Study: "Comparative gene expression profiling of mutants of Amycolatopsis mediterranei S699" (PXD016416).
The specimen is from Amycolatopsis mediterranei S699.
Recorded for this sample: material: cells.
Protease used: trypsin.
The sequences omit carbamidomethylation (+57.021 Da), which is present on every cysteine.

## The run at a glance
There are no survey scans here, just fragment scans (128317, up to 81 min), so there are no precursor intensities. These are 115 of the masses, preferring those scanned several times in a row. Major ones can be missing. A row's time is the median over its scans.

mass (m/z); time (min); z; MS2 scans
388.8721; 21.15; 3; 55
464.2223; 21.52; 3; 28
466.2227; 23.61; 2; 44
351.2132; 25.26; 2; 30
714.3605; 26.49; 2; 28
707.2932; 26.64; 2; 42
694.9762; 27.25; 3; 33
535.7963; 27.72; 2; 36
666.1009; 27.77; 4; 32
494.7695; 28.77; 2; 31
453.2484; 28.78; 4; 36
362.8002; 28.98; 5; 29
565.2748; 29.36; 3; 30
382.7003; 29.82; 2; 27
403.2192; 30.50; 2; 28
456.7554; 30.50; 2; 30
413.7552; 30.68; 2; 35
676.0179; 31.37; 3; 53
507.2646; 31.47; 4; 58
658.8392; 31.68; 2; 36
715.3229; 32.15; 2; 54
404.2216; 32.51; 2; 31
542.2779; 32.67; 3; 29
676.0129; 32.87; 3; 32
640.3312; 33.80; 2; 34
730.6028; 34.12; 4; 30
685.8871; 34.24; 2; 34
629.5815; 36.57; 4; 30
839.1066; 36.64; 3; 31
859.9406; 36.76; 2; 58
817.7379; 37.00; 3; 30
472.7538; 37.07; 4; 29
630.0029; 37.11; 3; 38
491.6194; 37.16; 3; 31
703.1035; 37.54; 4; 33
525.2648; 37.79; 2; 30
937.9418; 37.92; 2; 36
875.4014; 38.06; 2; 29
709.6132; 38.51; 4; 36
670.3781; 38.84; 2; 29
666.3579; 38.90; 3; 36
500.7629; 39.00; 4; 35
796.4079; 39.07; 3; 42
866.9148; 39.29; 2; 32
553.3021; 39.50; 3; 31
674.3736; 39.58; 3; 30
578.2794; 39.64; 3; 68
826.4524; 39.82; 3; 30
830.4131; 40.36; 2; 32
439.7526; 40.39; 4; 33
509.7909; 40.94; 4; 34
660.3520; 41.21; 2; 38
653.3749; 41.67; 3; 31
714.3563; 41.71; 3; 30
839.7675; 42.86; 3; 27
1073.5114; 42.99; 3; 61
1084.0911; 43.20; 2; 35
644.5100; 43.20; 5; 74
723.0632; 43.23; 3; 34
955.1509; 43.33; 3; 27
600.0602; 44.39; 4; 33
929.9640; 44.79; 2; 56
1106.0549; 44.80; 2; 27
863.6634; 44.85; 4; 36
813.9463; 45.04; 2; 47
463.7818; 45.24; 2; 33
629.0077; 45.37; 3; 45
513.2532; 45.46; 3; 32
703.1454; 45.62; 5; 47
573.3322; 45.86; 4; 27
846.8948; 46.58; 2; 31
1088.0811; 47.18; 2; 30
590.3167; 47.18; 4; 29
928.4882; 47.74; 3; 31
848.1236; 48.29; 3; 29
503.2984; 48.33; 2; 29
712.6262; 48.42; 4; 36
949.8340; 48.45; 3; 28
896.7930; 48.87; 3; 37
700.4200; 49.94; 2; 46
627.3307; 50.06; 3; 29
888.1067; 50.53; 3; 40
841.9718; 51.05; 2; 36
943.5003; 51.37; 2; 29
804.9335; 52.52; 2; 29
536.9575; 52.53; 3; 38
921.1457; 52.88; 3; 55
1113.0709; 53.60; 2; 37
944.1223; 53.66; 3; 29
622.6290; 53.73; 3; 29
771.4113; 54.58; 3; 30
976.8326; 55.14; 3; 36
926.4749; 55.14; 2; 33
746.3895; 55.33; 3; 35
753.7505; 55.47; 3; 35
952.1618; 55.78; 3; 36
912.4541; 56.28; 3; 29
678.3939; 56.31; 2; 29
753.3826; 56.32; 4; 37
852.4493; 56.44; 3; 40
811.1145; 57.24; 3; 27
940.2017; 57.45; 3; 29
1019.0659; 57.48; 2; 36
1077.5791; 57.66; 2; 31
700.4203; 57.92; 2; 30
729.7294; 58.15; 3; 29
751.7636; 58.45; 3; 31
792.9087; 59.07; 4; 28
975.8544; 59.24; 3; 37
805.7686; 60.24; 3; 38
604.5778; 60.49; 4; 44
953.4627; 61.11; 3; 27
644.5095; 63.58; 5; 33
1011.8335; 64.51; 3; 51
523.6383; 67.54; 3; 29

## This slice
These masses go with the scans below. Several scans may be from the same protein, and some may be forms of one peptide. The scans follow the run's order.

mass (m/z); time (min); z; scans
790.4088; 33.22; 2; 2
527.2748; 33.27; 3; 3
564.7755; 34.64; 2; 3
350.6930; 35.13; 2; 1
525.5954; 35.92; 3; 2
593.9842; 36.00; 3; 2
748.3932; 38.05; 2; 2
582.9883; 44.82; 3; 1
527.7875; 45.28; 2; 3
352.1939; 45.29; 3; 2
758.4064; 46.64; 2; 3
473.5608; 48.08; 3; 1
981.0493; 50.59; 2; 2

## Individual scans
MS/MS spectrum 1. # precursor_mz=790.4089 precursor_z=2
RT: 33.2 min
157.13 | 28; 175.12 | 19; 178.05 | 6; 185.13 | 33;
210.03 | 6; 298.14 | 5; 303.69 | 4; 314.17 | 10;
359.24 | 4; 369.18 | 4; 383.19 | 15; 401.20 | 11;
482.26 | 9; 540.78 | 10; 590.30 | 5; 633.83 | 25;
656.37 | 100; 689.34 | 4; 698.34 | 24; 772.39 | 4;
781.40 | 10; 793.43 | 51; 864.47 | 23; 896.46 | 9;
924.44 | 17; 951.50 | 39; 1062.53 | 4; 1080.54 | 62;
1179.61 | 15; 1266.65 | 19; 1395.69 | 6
Likeliest peptide: ALESVESAHPAELAR [0.99]
From: TesB-like acyl-CoA thioesterase 5 (RAM_25000, A0A9R0NZH5)
Peaks accounted for: y6+ (656.37), y10+ (1080.54), y7+ (793.43), y9+ (951.50), b2+ (185.13), a2+ (157.13), y12++ (633.83), y13++ (698.34), y8+ (864.47), y1+ (175.12), y12+ (1266.65), b9+ (924.44), y11+ (1179.61), b4-H2O+ (383.19), b4+ (401.20), precursor-H2O++ (781.40), y10++ (540.78), b3+ (314.17), b5-H2O+ (482.26), y13+ (1395.69), int(PAE) (298.14), y11++ (590.30), y3+ (359.24), y10-H2O+ (1062.53), y13-H2O++ (689.34)

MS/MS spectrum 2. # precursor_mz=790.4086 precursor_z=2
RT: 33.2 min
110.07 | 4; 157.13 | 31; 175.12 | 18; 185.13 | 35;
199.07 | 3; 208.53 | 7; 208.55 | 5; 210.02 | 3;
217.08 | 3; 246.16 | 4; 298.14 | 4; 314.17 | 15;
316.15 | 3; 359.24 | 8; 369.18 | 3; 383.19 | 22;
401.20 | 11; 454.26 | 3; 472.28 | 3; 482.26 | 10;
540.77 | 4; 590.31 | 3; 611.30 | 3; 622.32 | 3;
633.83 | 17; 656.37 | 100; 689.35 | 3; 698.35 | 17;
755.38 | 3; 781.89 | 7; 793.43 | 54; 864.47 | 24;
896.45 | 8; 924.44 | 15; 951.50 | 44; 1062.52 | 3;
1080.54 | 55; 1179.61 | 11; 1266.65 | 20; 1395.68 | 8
The same precursor as scan 1 and at about the same time. Recurring here: that scan's y10+, y10++, y11+, y11++, y12+, y12++, y13+ and y13++.
Likeliest peptide: ALESVESAHPAELAR [0.99]
From: TesB-like acyl-CoA thioesterase 5 (RAM_25000, A0A9R0NZH5)
Peaks accounted for: y6+ (656.37), y10+ (1080.54), y7+ (793.43), y9+ (951.50), b2+ (185.13), a2+ (157.13), y8+ (864.47), b4-H2O+ (383.19), y12+ (1266.65), y1+ (175.12), y13++ (698.35), y12++ (633.83), b9+ (924.44), b3+ (314.17), b4+ (401.20), y11+ (1179.61), b5-H2O+ (482.26), a9+ (896.45), y3+ (359.24), y13+ (1395.68), precursor-NH3++ (781.89), int(PAE) (298.14), y10++ (540.77), Imm-H (110.07), y2+ (246.16), int(ES) (217.08), y10-H2O+ (1062.52), y13-H2O++ (689.35), int(ES-H2O) (199.07), y11++ (590.31), int(ESV) (316.15), b12++ (611.30)

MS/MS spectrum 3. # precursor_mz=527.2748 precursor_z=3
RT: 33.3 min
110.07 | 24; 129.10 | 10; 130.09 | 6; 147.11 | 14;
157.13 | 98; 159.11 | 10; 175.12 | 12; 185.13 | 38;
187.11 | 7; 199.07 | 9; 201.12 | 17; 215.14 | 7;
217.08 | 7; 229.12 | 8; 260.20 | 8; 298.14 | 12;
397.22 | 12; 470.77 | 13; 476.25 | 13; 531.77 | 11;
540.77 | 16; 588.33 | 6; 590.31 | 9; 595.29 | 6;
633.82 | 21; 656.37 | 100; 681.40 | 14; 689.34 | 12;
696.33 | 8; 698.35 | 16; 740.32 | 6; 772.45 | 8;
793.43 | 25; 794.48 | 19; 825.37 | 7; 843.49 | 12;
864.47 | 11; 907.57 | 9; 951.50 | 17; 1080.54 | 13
The same neutral mass as scan 2, in a different charge state and at about the same time. The peaks in common include that scan's y7+, y8+, y9+, y10+, y10++, y11++, y12++ and y13++.
Likeliest peptide: ALESVESAHPAELAR [0.99]
From: TesB-like acyl-CoA thioesterase 5 (RAM_25000, A0A9R0NZH5)
Peaks accounted for: y6+ (656.37), a2+ (157.13), b2+ (185.13), y7+ (793.43), Imm-H (110.07), y12++ (633.82), int(VE-CO) (201.12), y9+ (951.50), y10++ (540.77), y13++ (698.35), y10+ (1080.54), y9++ (476.25), y1+ (175.12), y7++ (397.22), y13-H2O++ (689.34), int(PAE) (298.14), y8+ (864.47), y10-H2O++ (531.77), int(SV-CO) (159.11), y11++ (590.31), int(ES-H2O) (199.07), int(VE) (229.12), int(SV) (187.11), int(ES) (217.08)

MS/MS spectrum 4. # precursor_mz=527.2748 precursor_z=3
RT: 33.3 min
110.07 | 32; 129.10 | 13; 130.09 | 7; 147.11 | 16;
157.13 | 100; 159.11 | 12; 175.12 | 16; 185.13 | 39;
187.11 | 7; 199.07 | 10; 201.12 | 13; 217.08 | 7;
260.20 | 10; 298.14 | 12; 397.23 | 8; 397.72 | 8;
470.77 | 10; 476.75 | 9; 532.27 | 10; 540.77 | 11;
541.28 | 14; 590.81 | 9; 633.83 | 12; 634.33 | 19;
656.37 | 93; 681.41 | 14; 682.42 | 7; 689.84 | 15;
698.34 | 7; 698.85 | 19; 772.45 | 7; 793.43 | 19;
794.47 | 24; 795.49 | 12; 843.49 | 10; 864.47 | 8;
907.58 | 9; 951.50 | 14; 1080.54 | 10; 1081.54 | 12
Same precursor as scan 3 and at about the same time. Recurring here: that scan's y6+, y7+, y8+, y9+, y10+, y10++, y12++ and y13++.
Likeliest peptide: ALESVESAHPAELAR [0.99]
From: TesB-like acyl-CoA thioesterase 5 (RAM_25000, A0A9R0NZH5)
Peaks accounted for: a2+ (157.13), y6+ (656.37), b2+ (185.13), Imm-H (110.07), y7+ (793.43), y1+ (175.12), y9+ (951.50), y10++ M+1 (541.28), y10+ M+1 (1081.54), int(PAE) (298.14), y12++ (633.83), int(SV-CO) (159.11), y10++ (540.77), int(ES-H2O) (199.07), y10+ (1080.54), y8+ (864.47), int(ES) (217.08), y13++ (698.34), int(SV) (187.11)

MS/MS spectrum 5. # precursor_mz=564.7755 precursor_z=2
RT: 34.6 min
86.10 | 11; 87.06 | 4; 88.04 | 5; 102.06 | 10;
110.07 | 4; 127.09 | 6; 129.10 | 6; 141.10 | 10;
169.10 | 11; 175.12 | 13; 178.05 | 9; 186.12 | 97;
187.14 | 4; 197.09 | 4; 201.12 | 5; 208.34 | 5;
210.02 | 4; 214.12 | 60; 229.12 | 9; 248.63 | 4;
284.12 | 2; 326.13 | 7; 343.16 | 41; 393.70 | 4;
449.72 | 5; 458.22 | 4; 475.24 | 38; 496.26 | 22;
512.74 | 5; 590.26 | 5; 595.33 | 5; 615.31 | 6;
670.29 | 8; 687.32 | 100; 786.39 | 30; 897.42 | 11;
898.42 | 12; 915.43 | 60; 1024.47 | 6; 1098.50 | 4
Likeliest peptide: NVEVPDHYR [0.99]
From: Ribosome hibernation promoting factor (hpf, A0A9R0P5F3)
Peaks accounted for: y5+ (687.32), a2+ (186.12), b2+ (214.12), y7+ (915.43), b3+ (343.16), y3+ (475.24), y6+ (786.39), y1+ (175.12), y7-H2O+ M+1 (898.42), y7-H2O+ (897.42), Imm-E (102.06), int(VE) (229.12), y5-NH3+ (670.29), b3-NH3+ (326.13), y4+ (590.26), Imm-D (88.04), int(VE-CO) (201.12), b2-NH3+ (197.09), a1+ (87.06), y6++ (393.70), Imm-H (110.07), y7++ (458.22)

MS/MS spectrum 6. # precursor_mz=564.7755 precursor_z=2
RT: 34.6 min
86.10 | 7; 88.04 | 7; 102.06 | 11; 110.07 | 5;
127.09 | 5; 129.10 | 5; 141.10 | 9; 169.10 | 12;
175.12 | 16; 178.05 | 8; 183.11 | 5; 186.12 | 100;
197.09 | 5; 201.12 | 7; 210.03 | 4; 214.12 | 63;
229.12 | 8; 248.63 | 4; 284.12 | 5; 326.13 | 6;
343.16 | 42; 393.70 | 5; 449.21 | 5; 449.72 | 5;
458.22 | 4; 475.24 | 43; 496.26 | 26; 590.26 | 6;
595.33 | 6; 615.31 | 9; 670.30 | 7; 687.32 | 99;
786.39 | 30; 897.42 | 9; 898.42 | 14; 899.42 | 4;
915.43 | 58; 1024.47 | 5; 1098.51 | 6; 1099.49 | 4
The same precursor as scan 5 and at about the same time. Shared peaks include scan 5's y1+, y3+, y4+, y5+, y6+, y6++, y7+ and y7++.
Likeliest peptide: NVEVPDHYR [0.99]
From: Ribosome hibernation promoting factor (hpf, A0A9R0P5F3)
Peaks accounted for: a2+ (186.12), y5+ (687.32), b2+ (214.12), y7+ (915.43), y3+ (475.24), b3+ (343.16), y6+ (786.39), y1+ (175.12), Imm-E (102.06), y7-H2O+ (897.42), int(VE) (229.12), y5-NH3+ (670.30), int(VE-CO) (201.12), Imm-D (88.04), b3-NH3+ (326.13), y4+ (590.26), Imm-H (110.07), y7-H2O++ M+1 (449.72), y6++ (393.70), y7-H2O++ (449.21), b2-NH3+ (197.09), y7++ (458.22)

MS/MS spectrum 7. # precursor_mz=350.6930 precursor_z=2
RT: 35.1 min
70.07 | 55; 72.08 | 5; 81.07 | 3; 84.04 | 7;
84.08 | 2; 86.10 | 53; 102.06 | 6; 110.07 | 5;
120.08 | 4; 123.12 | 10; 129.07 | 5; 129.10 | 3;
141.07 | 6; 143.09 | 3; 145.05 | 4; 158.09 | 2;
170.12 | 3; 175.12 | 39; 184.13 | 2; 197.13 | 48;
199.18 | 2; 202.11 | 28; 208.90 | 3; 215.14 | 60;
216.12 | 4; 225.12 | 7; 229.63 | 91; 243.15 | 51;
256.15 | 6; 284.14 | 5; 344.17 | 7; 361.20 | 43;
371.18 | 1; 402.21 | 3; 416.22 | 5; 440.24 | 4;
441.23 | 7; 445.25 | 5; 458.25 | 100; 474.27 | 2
Likeliest peptide: not identified

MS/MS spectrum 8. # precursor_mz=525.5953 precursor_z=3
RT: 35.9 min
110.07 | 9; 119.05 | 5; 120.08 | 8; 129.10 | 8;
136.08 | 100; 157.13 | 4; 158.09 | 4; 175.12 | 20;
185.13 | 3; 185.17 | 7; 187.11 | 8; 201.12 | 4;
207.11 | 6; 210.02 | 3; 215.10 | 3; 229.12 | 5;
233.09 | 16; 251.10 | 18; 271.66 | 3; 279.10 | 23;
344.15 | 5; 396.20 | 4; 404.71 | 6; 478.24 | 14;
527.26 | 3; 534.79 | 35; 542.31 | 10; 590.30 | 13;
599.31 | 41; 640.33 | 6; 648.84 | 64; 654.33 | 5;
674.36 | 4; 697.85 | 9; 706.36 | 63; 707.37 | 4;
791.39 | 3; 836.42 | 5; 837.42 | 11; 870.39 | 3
Likeliest peptide: YDVELFHEPNRR [0.99]
From: Ribosome hibernation promoting factor (hpf, A0A9R0P5F3)
Peaks accounted for: Imm-Y (136.08), y10++ (648.84), y11++ (706.36), y9++ (599.31), y8++ (534.79), b2+ (279.10), y1+ (175.12), a2+ (251.10), y7++ (478.24), y4+ (542.31), y11-NH3++ (697.85), Imm-H (110.07), Imm-F (120.08), int(DV-CO) (187.11), y6++ (404.71), y10-NH3++ (640.33), y5-NH3+ (654.33), int(VE) (229.12), int(DVE) (344.15), y1-NH3+ (158.09), y6-NH3++ (396.20), int(VE-CO) (201.12), int(ELFH) (527.26), y6-NH3+ (791.39), int(DV) (215.10), y4++ (271.66)

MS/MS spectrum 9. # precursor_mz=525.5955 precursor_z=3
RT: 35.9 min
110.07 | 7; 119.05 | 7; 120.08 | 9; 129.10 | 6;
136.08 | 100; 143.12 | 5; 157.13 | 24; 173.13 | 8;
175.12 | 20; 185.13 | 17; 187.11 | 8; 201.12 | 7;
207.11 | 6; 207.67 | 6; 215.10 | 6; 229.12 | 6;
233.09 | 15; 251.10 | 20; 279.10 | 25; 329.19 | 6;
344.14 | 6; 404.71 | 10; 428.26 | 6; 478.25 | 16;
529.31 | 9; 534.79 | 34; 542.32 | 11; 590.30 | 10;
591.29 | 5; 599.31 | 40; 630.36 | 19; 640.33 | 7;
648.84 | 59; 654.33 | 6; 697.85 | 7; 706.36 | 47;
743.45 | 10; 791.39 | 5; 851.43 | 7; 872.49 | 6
The same precursor as scan 8 and at about the same time. Recurring here: that scan's y1+, y4+, y6++, y7++, y8++, y9++, y10++ and y11++.
Likeliest peptide: YDVELFHEPNRR [0.99]
From: Ribosome hibernation promoting factor (hpf, A0A9R0P5F3)
Peaks accounted for: Imm-Y (136.08), y10++ (648.84), y11++ (706.36), y9++ (599.31), y8++ (534.79), b2+ (279.10), y1+ (175.12), a2+ (251.10), y7++ (478.25), y4+ (542.32), y9-H2O++ (590.30), y6++ (404.71), Imm-F (120.08), int(DV-CO) (187.11), int(VE-CO) (201.12), y11-NH3++ (697.85), y10-NH3++ (640.33), Imm-H (110.07), int(VE) (229.12), int(DVE) (344.14), y5-NH3+ (654.33), int(DV) (215.10), y6-NH3+ (791.39)

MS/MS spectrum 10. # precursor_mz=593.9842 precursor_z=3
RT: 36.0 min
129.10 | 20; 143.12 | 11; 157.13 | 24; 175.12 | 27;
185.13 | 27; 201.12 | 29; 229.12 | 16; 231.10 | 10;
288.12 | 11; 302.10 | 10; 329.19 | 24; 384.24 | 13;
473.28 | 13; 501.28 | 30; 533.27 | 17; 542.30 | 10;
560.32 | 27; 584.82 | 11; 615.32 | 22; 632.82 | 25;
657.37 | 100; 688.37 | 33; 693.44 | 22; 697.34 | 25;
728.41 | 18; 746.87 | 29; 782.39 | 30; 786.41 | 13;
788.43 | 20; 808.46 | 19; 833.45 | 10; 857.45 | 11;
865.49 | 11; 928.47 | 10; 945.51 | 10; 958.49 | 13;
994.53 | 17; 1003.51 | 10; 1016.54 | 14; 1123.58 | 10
Likeliest peptide: QRVPLVDGEEPSGLQR [0.99]
From: TesB-like acyl-CoA thioesterase 5 (RAM_25000, A0A9R0NZH5)
Peaks accounted for: y6+ (657.37), y5+ (560.32), y1+ (175.12), y6++ (329.19), b6+ (693.44), b7+ (808.46), b9+ (994.53), y7+ (786.41), y4+ (473.28), b3+ (384.24), b8+ (865.49), int(DGE) (302.10), y5-H2O+ (542.30), b10+ (1123.58)

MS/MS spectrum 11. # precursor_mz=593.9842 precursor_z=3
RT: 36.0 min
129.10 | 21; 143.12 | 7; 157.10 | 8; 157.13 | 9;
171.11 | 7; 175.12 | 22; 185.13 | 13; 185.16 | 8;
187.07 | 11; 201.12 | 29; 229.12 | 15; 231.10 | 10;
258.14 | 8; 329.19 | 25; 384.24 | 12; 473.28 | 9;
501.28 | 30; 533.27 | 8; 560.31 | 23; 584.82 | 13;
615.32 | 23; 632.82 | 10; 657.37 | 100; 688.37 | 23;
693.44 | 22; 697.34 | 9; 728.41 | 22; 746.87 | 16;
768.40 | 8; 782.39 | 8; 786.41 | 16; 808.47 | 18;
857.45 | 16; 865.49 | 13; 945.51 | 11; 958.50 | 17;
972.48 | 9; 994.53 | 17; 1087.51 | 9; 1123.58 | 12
The same precursor as scan 10 and at about the same time. The peaks in common include scan 10's b9+, b10+, y1+, y4+, y5+, y6+, y6++ and y7+.
Likeliest peptide: QRVPLVDGEEPSGLQR [0.98]
From: TesB-like acyl-CoA thioesterase 5 (RAM_25000, A0A9R0NZH5)
Peaks accounted for: y6+ (657.37), y6++ (329.19), y5+ (560.31), y1+ (175.12), b6+ (693.44), b7+ (808.47), b9+ (994.53), y7+ (786.41), b8+ (865.49), b3+ (384.24), b10+ (1123.58), int(GE) (187.07), y4+ (473.28), y10+ (1087.51), y9+ (972.48), int(SGL) (258.14), y7-H2O+ (768.40), int(GL-CO) (143.12), int(GL) (171.11)

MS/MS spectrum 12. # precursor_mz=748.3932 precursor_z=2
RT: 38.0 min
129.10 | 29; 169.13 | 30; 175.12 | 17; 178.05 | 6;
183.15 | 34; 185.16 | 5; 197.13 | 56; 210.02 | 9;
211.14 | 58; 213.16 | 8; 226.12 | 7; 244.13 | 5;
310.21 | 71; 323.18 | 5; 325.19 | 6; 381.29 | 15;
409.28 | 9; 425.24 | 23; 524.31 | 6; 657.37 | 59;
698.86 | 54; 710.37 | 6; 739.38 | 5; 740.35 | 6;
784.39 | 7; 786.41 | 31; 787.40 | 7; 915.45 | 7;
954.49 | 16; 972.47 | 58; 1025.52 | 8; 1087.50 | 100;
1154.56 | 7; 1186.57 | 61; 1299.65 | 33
Against scan 10, the neutral mass is about 284.16 Da lighter. Shared peaks include that scan's y1+, y6+ and y7+. Moved by the same mass: that scan's b6+ to 409.28 (b4+ here), b7+ to 524.31 (b5+ here), b9+ to 710.37 (b7+ here).
Likeliest peptide: VPLVDGEEPSGLQR [0.99]
From: TesB-like acyl-CoA thioesterase 5 (RAM_25000, A0A9R0NZH5)
Peaks accounted for: y10+ (1087.50), b3+ (310.21), y11+ (1186.57), y6+ (657.37), int(PL) (211.14), y9+ (972.47), b2+ (197.13), y13++ (698.86), int(PL-CO) (183.15), y12+ (1299.65), y7+ (786.41), a2+ (169.13), int(PLVD) (425.24), y1+ (175.12), a4+ (381.29), b4+ (409.28), int(LV) (213.16), y8+ (915.45), b7+ (710.37), b5+ (524.31), precursor-H2O++ (739.38), int(LV-CO) (185.16)

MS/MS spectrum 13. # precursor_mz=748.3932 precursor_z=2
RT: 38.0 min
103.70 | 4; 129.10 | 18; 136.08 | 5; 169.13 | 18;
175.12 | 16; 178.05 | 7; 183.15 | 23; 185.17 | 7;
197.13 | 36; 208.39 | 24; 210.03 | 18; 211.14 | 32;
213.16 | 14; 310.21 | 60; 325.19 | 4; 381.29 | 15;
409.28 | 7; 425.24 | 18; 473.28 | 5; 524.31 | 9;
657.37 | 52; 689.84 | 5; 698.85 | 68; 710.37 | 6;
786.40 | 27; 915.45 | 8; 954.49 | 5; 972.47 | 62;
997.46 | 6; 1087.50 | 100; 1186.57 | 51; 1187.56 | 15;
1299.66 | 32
Same precursor as scan 12 and at about the same time. Recurring here: that scan's y6+, y7+, y8+, y9+, y10+, y11+, y12+ and y13++.
Likeliest peptide: VPLVDGEEPSGLQR [0.99]
From: TesB-like acyl-CoA thioesterase 5 (RAM_25000, A0A9R0NZH5)
Peaks accounted for: y10+ (1087.50), y13++ (698.85), y9+ (972.47), b3+ (310.21), y6+ (657.37), y11+ (1186.57), b2+ (197.13), y12+ (1299.66), int(PL) (211.14), y7+ (786.40), int(PL-CO) (183.15), a2+ (169.13), int(PLVD) (425.24), y1+ (175.12), a4+ (381.29), int(LV) (213.16), b5+ (524.31), y8+ (915.45), b4+ (409.28), int(LV-CO) (185.17), b7+ (710.37), y4+ (473.28), y13-H2O++ (689.84)

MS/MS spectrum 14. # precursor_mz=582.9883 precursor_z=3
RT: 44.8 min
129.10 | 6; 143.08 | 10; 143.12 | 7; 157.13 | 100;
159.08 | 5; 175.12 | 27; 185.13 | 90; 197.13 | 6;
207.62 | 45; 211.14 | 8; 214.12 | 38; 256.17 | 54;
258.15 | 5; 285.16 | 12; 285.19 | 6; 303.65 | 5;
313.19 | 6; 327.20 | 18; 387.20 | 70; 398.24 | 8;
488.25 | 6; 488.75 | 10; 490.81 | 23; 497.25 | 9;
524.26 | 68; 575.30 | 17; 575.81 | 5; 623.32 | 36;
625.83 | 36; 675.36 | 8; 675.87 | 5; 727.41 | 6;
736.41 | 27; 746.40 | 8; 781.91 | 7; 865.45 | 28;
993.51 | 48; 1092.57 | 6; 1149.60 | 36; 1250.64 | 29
Likeliest peptide: ALAAAVTGVQELVHPDR [0.99]
From: Kanosamine kinase (rifN, G0FS68)
Peaks accounted for: a2+ (157.13), b2+ (185.13), y3+ (387.20), y4+ (524.26), b3+ (256.17), y8+ (993.51), int(AAA) (214.12), y11++ (625.83), y10+ (1149.60), y5+ (623.32), y11+ (1250.64), y7+ (865.45), y1+ (175.12), y6+ (736.41), b4+ (327.20), y10++ (575.30), int(AA) (143.08), y8-NH3++ (488.75), y8++ (497.25), y14++ (746.40), y12++ (675.36), b5+ (398.24), y15++ (781.91), y9+ (1092.57), y8-H2O++ (488.25), int(AAAV) (313.19), int(VTG) (258.15), y5-NH3++ (303.65), int(TG) (159.08)

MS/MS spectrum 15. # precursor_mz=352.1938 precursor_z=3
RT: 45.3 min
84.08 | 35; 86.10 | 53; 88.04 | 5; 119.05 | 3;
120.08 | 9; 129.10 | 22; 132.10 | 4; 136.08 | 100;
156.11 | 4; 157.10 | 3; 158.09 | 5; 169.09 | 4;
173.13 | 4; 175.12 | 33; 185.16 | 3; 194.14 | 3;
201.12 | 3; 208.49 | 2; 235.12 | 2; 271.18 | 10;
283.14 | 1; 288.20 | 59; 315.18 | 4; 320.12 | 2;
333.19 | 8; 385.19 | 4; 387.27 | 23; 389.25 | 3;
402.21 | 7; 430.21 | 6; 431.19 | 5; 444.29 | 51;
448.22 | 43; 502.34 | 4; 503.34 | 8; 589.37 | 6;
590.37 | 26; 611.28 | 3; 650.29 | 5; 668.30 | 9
Likeliest peptide: KGFDYGVIR [0.99]
From: Ribosome hibernation promoting factor (hpf, A0A9R0P5F3)
Peaks accounted for: Imm-Y (136.08), y2+ (288.20), Imm-L/I (86.10), y4+ (444.29), b4+ (448.22), Imm-K-NH3 (84.08), y1+ (175.12), y3+ (387.27), int(GV-CO) (129.10), y2-NH3+ (271.18), b6+ (668.30), Imm-F (120.08), b3+ (333.19), b4-H2O+ (430.21), b6-H2O+ (650.29), y1-NH3+ (158.09), Imm-D (88.04), b4-NH3+ (431.19), b3-H2O+ (315.18), b5+ (611.28), int(GV) (157.10), y3++ (194.14), int(GFD) (320.12)

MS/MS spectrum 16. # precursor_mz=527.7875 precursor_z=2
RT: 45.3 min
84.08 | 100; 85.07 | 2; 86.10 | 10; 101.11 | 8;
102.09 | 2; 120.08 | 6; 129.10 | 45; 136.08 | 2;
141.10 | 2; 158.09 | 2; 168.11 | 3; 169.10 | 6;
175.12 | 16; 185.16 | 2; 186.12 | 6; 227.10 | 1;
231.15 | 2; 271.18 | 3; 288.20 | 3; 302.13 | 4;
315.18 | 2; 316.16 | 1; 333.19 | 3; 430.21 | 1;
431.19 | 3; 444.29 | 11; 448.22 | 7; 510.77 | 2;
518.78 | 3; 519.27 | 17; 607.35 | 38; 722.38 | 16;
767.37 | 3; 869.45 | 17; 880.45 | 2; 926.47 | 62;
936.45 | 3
The same neutral mass as scan 15, in a different charge state and at about the same time. Recurring here: that scan's b3+, b4+, y1+, y2+ and y4+.
Likeliest peptide: KGFDYGVIR [0.99]
From: Ribosome hibernation promoting factor (hpf, A0A9R0P5F3)
Peaks accounted for: Imm-K-NH3 (84.08), y8+ (926.47), y5+ (607.35), precursor-NH3++ (519.27), y7+ (869.45), y6+ (722.38), y1+ (175.12), y4+ (444.29), Imm-L/I (86.10), a1+ (101.11), b4+ (448.22), b2-NH3+ (169.10), b2+ (186.12), Imm-F (120.08), precursor-H2O++ (518.78), y2-NH3+ (271.18), b4-NH3+ (431.19), b7+ (767.37), b3+ (333.19), b2-H2O+ (168.11), y2+ (288.20), b3-H2O+ (315.18), y1-NH3+ (158.09), Imm-Y (136.08), b8+ (880.45), b3-NH3+ (316.16), b4-H2O+ (430.21)

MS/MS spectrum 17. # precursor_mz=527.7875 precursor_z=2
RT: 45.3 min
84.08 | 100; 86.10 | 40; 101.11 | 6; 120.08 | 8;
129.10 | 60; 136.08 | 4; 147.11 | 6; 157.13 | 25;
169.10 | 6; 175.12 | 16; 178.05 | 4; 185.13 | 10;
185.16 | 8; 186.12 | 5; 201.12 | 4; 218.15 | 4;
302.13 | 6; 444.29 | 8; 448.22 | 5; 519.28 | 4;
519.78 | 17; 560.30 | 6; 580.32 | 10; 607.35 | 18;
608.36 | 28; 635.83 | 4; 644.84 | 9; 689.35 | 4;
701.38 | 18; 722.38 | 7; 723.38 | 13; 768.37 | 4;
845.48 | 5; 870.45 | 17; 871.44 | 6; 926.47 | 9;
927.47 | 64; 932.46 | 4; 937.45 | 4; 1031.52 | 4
The same precursor as scan 16 and at about the same time. Shared peaks include scan 16's b2+, b4+, y1+, y4+, y5+, y6+ and y8+.
Likeliest peptide: KGFDYGVIR [0.99]
From: Ribosome hibernation promoting factor (hpf, A0A9R0P5F3)
Peaks accounted for: Imm-K-NH3 (84.08), Imm-L/I (86.10), y5+ (607.35), y1+ (175.12), y8+ (926.47), Imm-F (120.08), y4+ (444.29), y6+ (722.38), b2-NH3+ (169.10), a1+ (101.11), b2+ (186.12), b4+ (448.22), Imm-Y (136.08), precursor-NH3++ (519.28)

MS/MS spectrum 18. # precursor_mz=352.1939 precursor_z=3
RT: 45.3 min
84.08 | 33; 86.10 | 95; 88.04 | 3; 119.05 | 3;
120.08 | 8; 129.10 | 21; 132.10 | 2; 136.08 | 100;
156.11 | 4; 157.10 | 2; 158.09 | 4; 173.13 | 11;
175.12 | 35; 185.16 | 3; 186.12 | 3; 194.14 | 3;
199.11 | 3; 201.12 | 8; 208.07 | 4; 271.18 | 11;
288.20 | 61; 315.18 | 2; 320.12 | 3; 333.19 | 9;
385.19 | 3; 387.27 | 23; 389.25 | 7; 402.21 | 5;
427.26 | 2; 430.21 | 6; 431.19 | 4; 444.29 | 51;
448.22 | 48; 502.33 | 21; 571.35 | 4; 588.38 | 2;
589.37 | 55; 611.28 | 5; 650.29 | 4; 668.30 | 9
Same precursor as scan 15 and at about the same time. The peaks in common include that scan's b4+, b5+, b6+, y1+, y2+, y3+, y3++ and y4+.
Likeliest peptide: KGFDYGVIR [0.99]
From: Ribosome hibernation promoting factor (hpf, A0A9R0P5F3)
Peaks accounted for: Imm-Y (136.08), Imm-L/I (86.10), y2+ (288.20), y4+ (444.29), b4+ (448.22), y1+ (175.12), Imm-K-NH3 (84.08), y3+ (387.27), int(GV-CO) (129.10), y2-NH3+ (271.18), b6+ (668.30), b3+ (333.19), Imm-F (120.08), b4-H2O+ (430.21), b5+ (611.28), b4-NH3+ (431.19), y1-NH3+ (158.09), b6-H2O+ (650.29), b2+ (186.12), Imm-D (88.04), y3++ (194.14), int(GFD) (320.12), y4-NH3+ (427.26), b3-H2O+ (315.18), int(GV) (157.10)

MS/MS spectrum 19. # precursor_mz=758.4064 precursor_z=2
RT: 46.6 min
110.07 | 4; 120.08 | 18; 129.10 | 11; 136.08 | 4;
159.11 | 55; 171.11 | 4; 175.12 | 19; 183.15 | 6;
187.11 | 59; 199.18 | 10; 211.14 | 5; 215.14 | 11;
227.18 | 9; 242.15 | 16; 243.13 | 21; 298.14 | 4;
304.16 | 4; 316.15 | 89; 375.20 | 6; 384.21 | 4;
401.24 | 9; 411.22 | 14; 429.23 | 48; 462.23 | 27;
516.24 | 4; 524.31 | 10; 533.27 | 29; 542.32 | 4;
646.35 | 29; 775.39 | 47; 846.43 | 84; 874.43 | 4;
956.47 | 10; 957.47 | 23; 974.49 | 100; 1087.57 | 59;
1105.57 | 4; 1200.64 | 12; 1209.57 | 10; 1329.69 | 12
Likeliest peptide: SVELLQAELASAER [0.99]
From: TesB-like acyl-CoA thioesterase 5 (RAM_25000, A0A9R0NZH5)
Peaks accounted for: y9+ (974.49), b3+ (316.15), y8+ (846.43), y10+ (1087.57), b2+ (187.11), a2+ (159.11), b4+ (429.23), y7+ (775.39), y6+ (646.35), y5+ (533.27), y4+ (462.23), y9-NH3+ (957.47), int(EL) (243.13), y1+ (175.12), int(LQ) (242.15), b4-H2O+ (411.22), int(EL-CO) (215.14), y9-H2O+ (956.47), int(LL-CO) (199.18), b5-H2O+ (524.31), int(LL) (227.18), a4+ (401.24), y3+ (375.20), b5+ (542.32), y5-NH3+ (516.24), y2+ (304.16), b3-H2O+ (298.14)

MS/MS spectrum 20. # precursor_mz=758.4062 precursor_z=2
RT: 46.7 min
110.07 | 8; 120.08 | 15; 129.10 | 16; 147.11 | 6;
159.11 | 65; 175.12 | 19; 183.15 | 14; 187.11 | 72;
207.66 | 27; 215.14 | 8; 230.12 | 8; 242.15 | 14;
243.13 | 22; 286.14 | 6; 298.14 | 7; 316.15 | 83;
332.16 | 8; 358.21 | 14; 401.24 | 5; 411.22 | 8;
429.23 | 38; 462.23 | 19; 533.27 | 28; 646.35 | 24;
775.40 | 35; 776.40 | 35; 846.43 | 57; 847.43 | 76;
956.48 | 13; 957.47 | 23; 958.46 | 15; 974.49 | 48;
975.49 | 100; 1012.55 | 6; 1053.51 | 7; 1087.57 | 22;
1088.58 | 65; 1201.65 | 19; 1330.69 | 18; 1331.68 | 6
The same precursor as scan 19 and at about the same time. Shared peaks include scan 19's y1+, y4+, y5+, y6+, y7+, y8+, y9+ and y10+.
Likeliest peptide: SVELLQAELASAER [0.99]
From: TesB-like acyl-CoA thioesterase 5 (RAM_25000, A0A9R0NZH5)
Peaks accounted for: b3+ (316.15), b2+ (187.11), a2+ (159.11), y8+ (846.43), y9+ (974.49), b4+ (429.23), y7+ M+1 (776.40), y7+ (775.40), y5+ (533.27), y6+ (646.35), y10+ (1087.57), int(EL) (243.13), y1+ (175.12), y4+ (462.23), int(LQ) (242.15), y9-H2O+ (956.48), int(EL-CO) (215.14), b4-H2O+ (411.22), int(ASA) (230.12), b3-H2O+ (298.14), a4+ (401.24)

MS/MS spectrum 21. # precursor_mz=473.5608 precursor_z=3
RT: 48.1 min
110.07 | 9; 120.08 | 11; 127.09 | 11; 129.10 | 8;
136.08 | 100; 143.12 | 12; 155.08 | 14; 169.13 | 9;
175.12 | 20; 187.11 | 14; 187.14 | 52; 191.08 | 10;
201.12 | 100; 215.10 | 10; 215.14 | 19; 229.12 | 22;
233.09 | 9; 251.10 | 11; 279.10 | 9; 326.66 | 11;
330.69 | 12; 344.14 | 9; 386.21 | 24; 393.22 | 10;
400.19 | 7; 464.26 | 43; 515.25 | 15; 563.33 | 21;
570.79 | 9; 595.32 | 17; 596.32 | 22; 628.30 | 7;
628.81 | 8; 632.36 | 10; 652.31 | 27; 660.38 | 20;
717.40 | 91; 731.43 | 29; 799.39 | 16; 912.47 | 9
Compared with scan 8, the neutral mass is about 156.10 Da lighter. Recurring here: that scan's b2+ and y1+. Moved by the same mass, divided by the ion's charge: that scan's y4+ to 386.21 (y3+ here), y6++ to 326.66 (y5++ here), y7++ to 400.19 (y6++ here), y10++ to 570.79 (y9++ here), y11++ to 628.30 (y10++ here).
Likeliest peptide: YDVELFHEPNR [0.99]
From: Ribosome hibernation promoting factor (hpf, A0A9R0P5F3)
Peaks accounted for: Imm-Y (136.08), y5+ (652.31), y3+ (386.21), y1+ (175.12), y6+ (799.39), y4+ (515.25), a2+ (251.10), Imm-F (120.08), y5++ (326.66), Imm-H (110.07), y7+ (912.47), b2+ (279.10), int(DVE) (344.14), y9++ (570.79), y10++ M+1 (628.81), y10++ (628.30), y6++ (400.19)

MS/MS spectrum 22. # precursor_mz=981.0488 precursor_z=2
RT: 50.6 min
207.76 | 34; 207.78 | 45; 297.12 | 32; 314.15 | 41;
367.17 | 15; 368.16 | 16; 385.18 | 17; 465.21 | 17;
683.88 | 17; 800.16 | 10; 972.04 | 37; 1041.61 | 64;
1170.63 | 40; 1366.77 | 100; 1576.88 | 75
Likeliest peptide: QGQAPLPVEPAALGGLSSLR [0.90]
From: Kanosamine kinase (rifN, G0FS68)
Peaks accounted for: y14+ (1366.77), y16+ (1576.88), y11+ (1041.61), b3+ (314.15), y12+ (1170.63), precursor-H2O++ (972.04), b3-NH3+ (297.12), b5-NH3+ (465.21), b4+ (385.18), y14++ (683.88), b4-NH3+ (368.16), b4-H2O+ (367.17)

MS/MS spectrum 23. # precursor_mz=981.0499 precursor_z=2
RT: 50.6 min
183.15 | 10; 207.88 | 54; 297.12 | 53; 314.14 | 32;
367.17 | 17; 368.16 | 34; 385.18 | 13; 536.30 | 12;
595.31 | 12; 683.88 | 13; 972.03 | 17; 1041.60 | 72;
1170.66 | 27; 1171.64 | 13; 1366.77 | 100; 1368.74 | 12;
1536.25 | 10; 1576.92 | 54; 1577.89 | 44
The same precursor as scan 22 and at about the same time. Recurring here: scan 22's b3+, b4+, y11+, y12+, y14+, y14++ and y16+.
Likeliest peptide: QGQAPLPVEPAALGGLSSLR [0.90]
From: Kanosamine kinase (rifN, G0FS68)
Peaks accounted for: y14+ (1366.77), y11+ (1041.60), y16+ (1576.92), b3-NH3+ (297.12), b4-NH3+ (368.16), b3+ (314.14), y12+ (1170.66), b4-H2O+ (367.17), precursor-H2O++ (972.03), y14++ (683.88), b4+ (385.18), b15-H2O+ (1368.74), b6+ (595.31), int(PLPVE) (536.30)

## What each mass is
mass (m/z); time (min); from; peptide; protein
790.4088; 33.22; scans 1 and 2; ALESVESAHPAELAR; TesB-like acyl-CoA thioesterase 5 (A0A9R0NZH5)
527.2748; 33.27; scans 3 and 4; ALESVESAHPAELAR; TesB-like acyl-CoA thioesterase 5 (A0A9R0NZH5)
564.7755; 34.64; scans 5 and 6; NVEVPDHYR; hpf
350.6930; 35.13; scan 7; unknown; -
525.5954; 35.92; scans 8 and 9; YDVELFHEPNRR; hpf
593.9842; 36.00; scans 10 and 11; QRVPLVDGEEPSGLQR; TesB-like acyl-CoA thioesterase 5 (A0A9R0NZH5)
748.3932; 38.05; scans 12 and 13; VPLVDGEEPSGLQR; TesB-like acyl-CoA thioesterase 5 (A0A9R0NZH5)
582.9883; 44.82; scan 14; ALAAAVTGVQELVHPDR; rifN
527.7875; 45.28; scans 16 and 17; KGFDYGVIR; hpf
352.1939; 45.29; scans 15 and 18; KGFDYGVIR; hpf
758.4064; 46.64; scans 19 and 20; SVELLQAELASAER; TesB-like acyl-CoA thioesterase 5 (A0A9R0NZH5)
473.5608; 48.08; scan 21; YDVELFHEPNR; hpf
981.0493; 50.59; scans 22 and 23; QGQAPLPVEPAALGGLSSLR; rifN

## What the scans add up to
- Scans 1, 2, 3, 4, 10, 11, 12, 13, 19 and 20: 4 peptides of TesB-like acyl-CoA thioesterase 5 (RAM_25000, A0A9R0NZH5). These scans cover residues 41-55, 81-94 and 164-179 of its 263 residues.
- Scans 5, 6, 8, 9, 15, 16, 17, 18 and 21: 4 peptides of Ribosome hibernation promoting factor (hpf, A0A9R0P5F3). These scans cover residues 9-17, 37-48 and 218-226 of its 228 residues.
- Scans 14, 22 and 23: 2 peptides of Kanosamine kinase (rifN, G0FS68). These scans cover residues 225-241 and 269-288 of its 303 residues.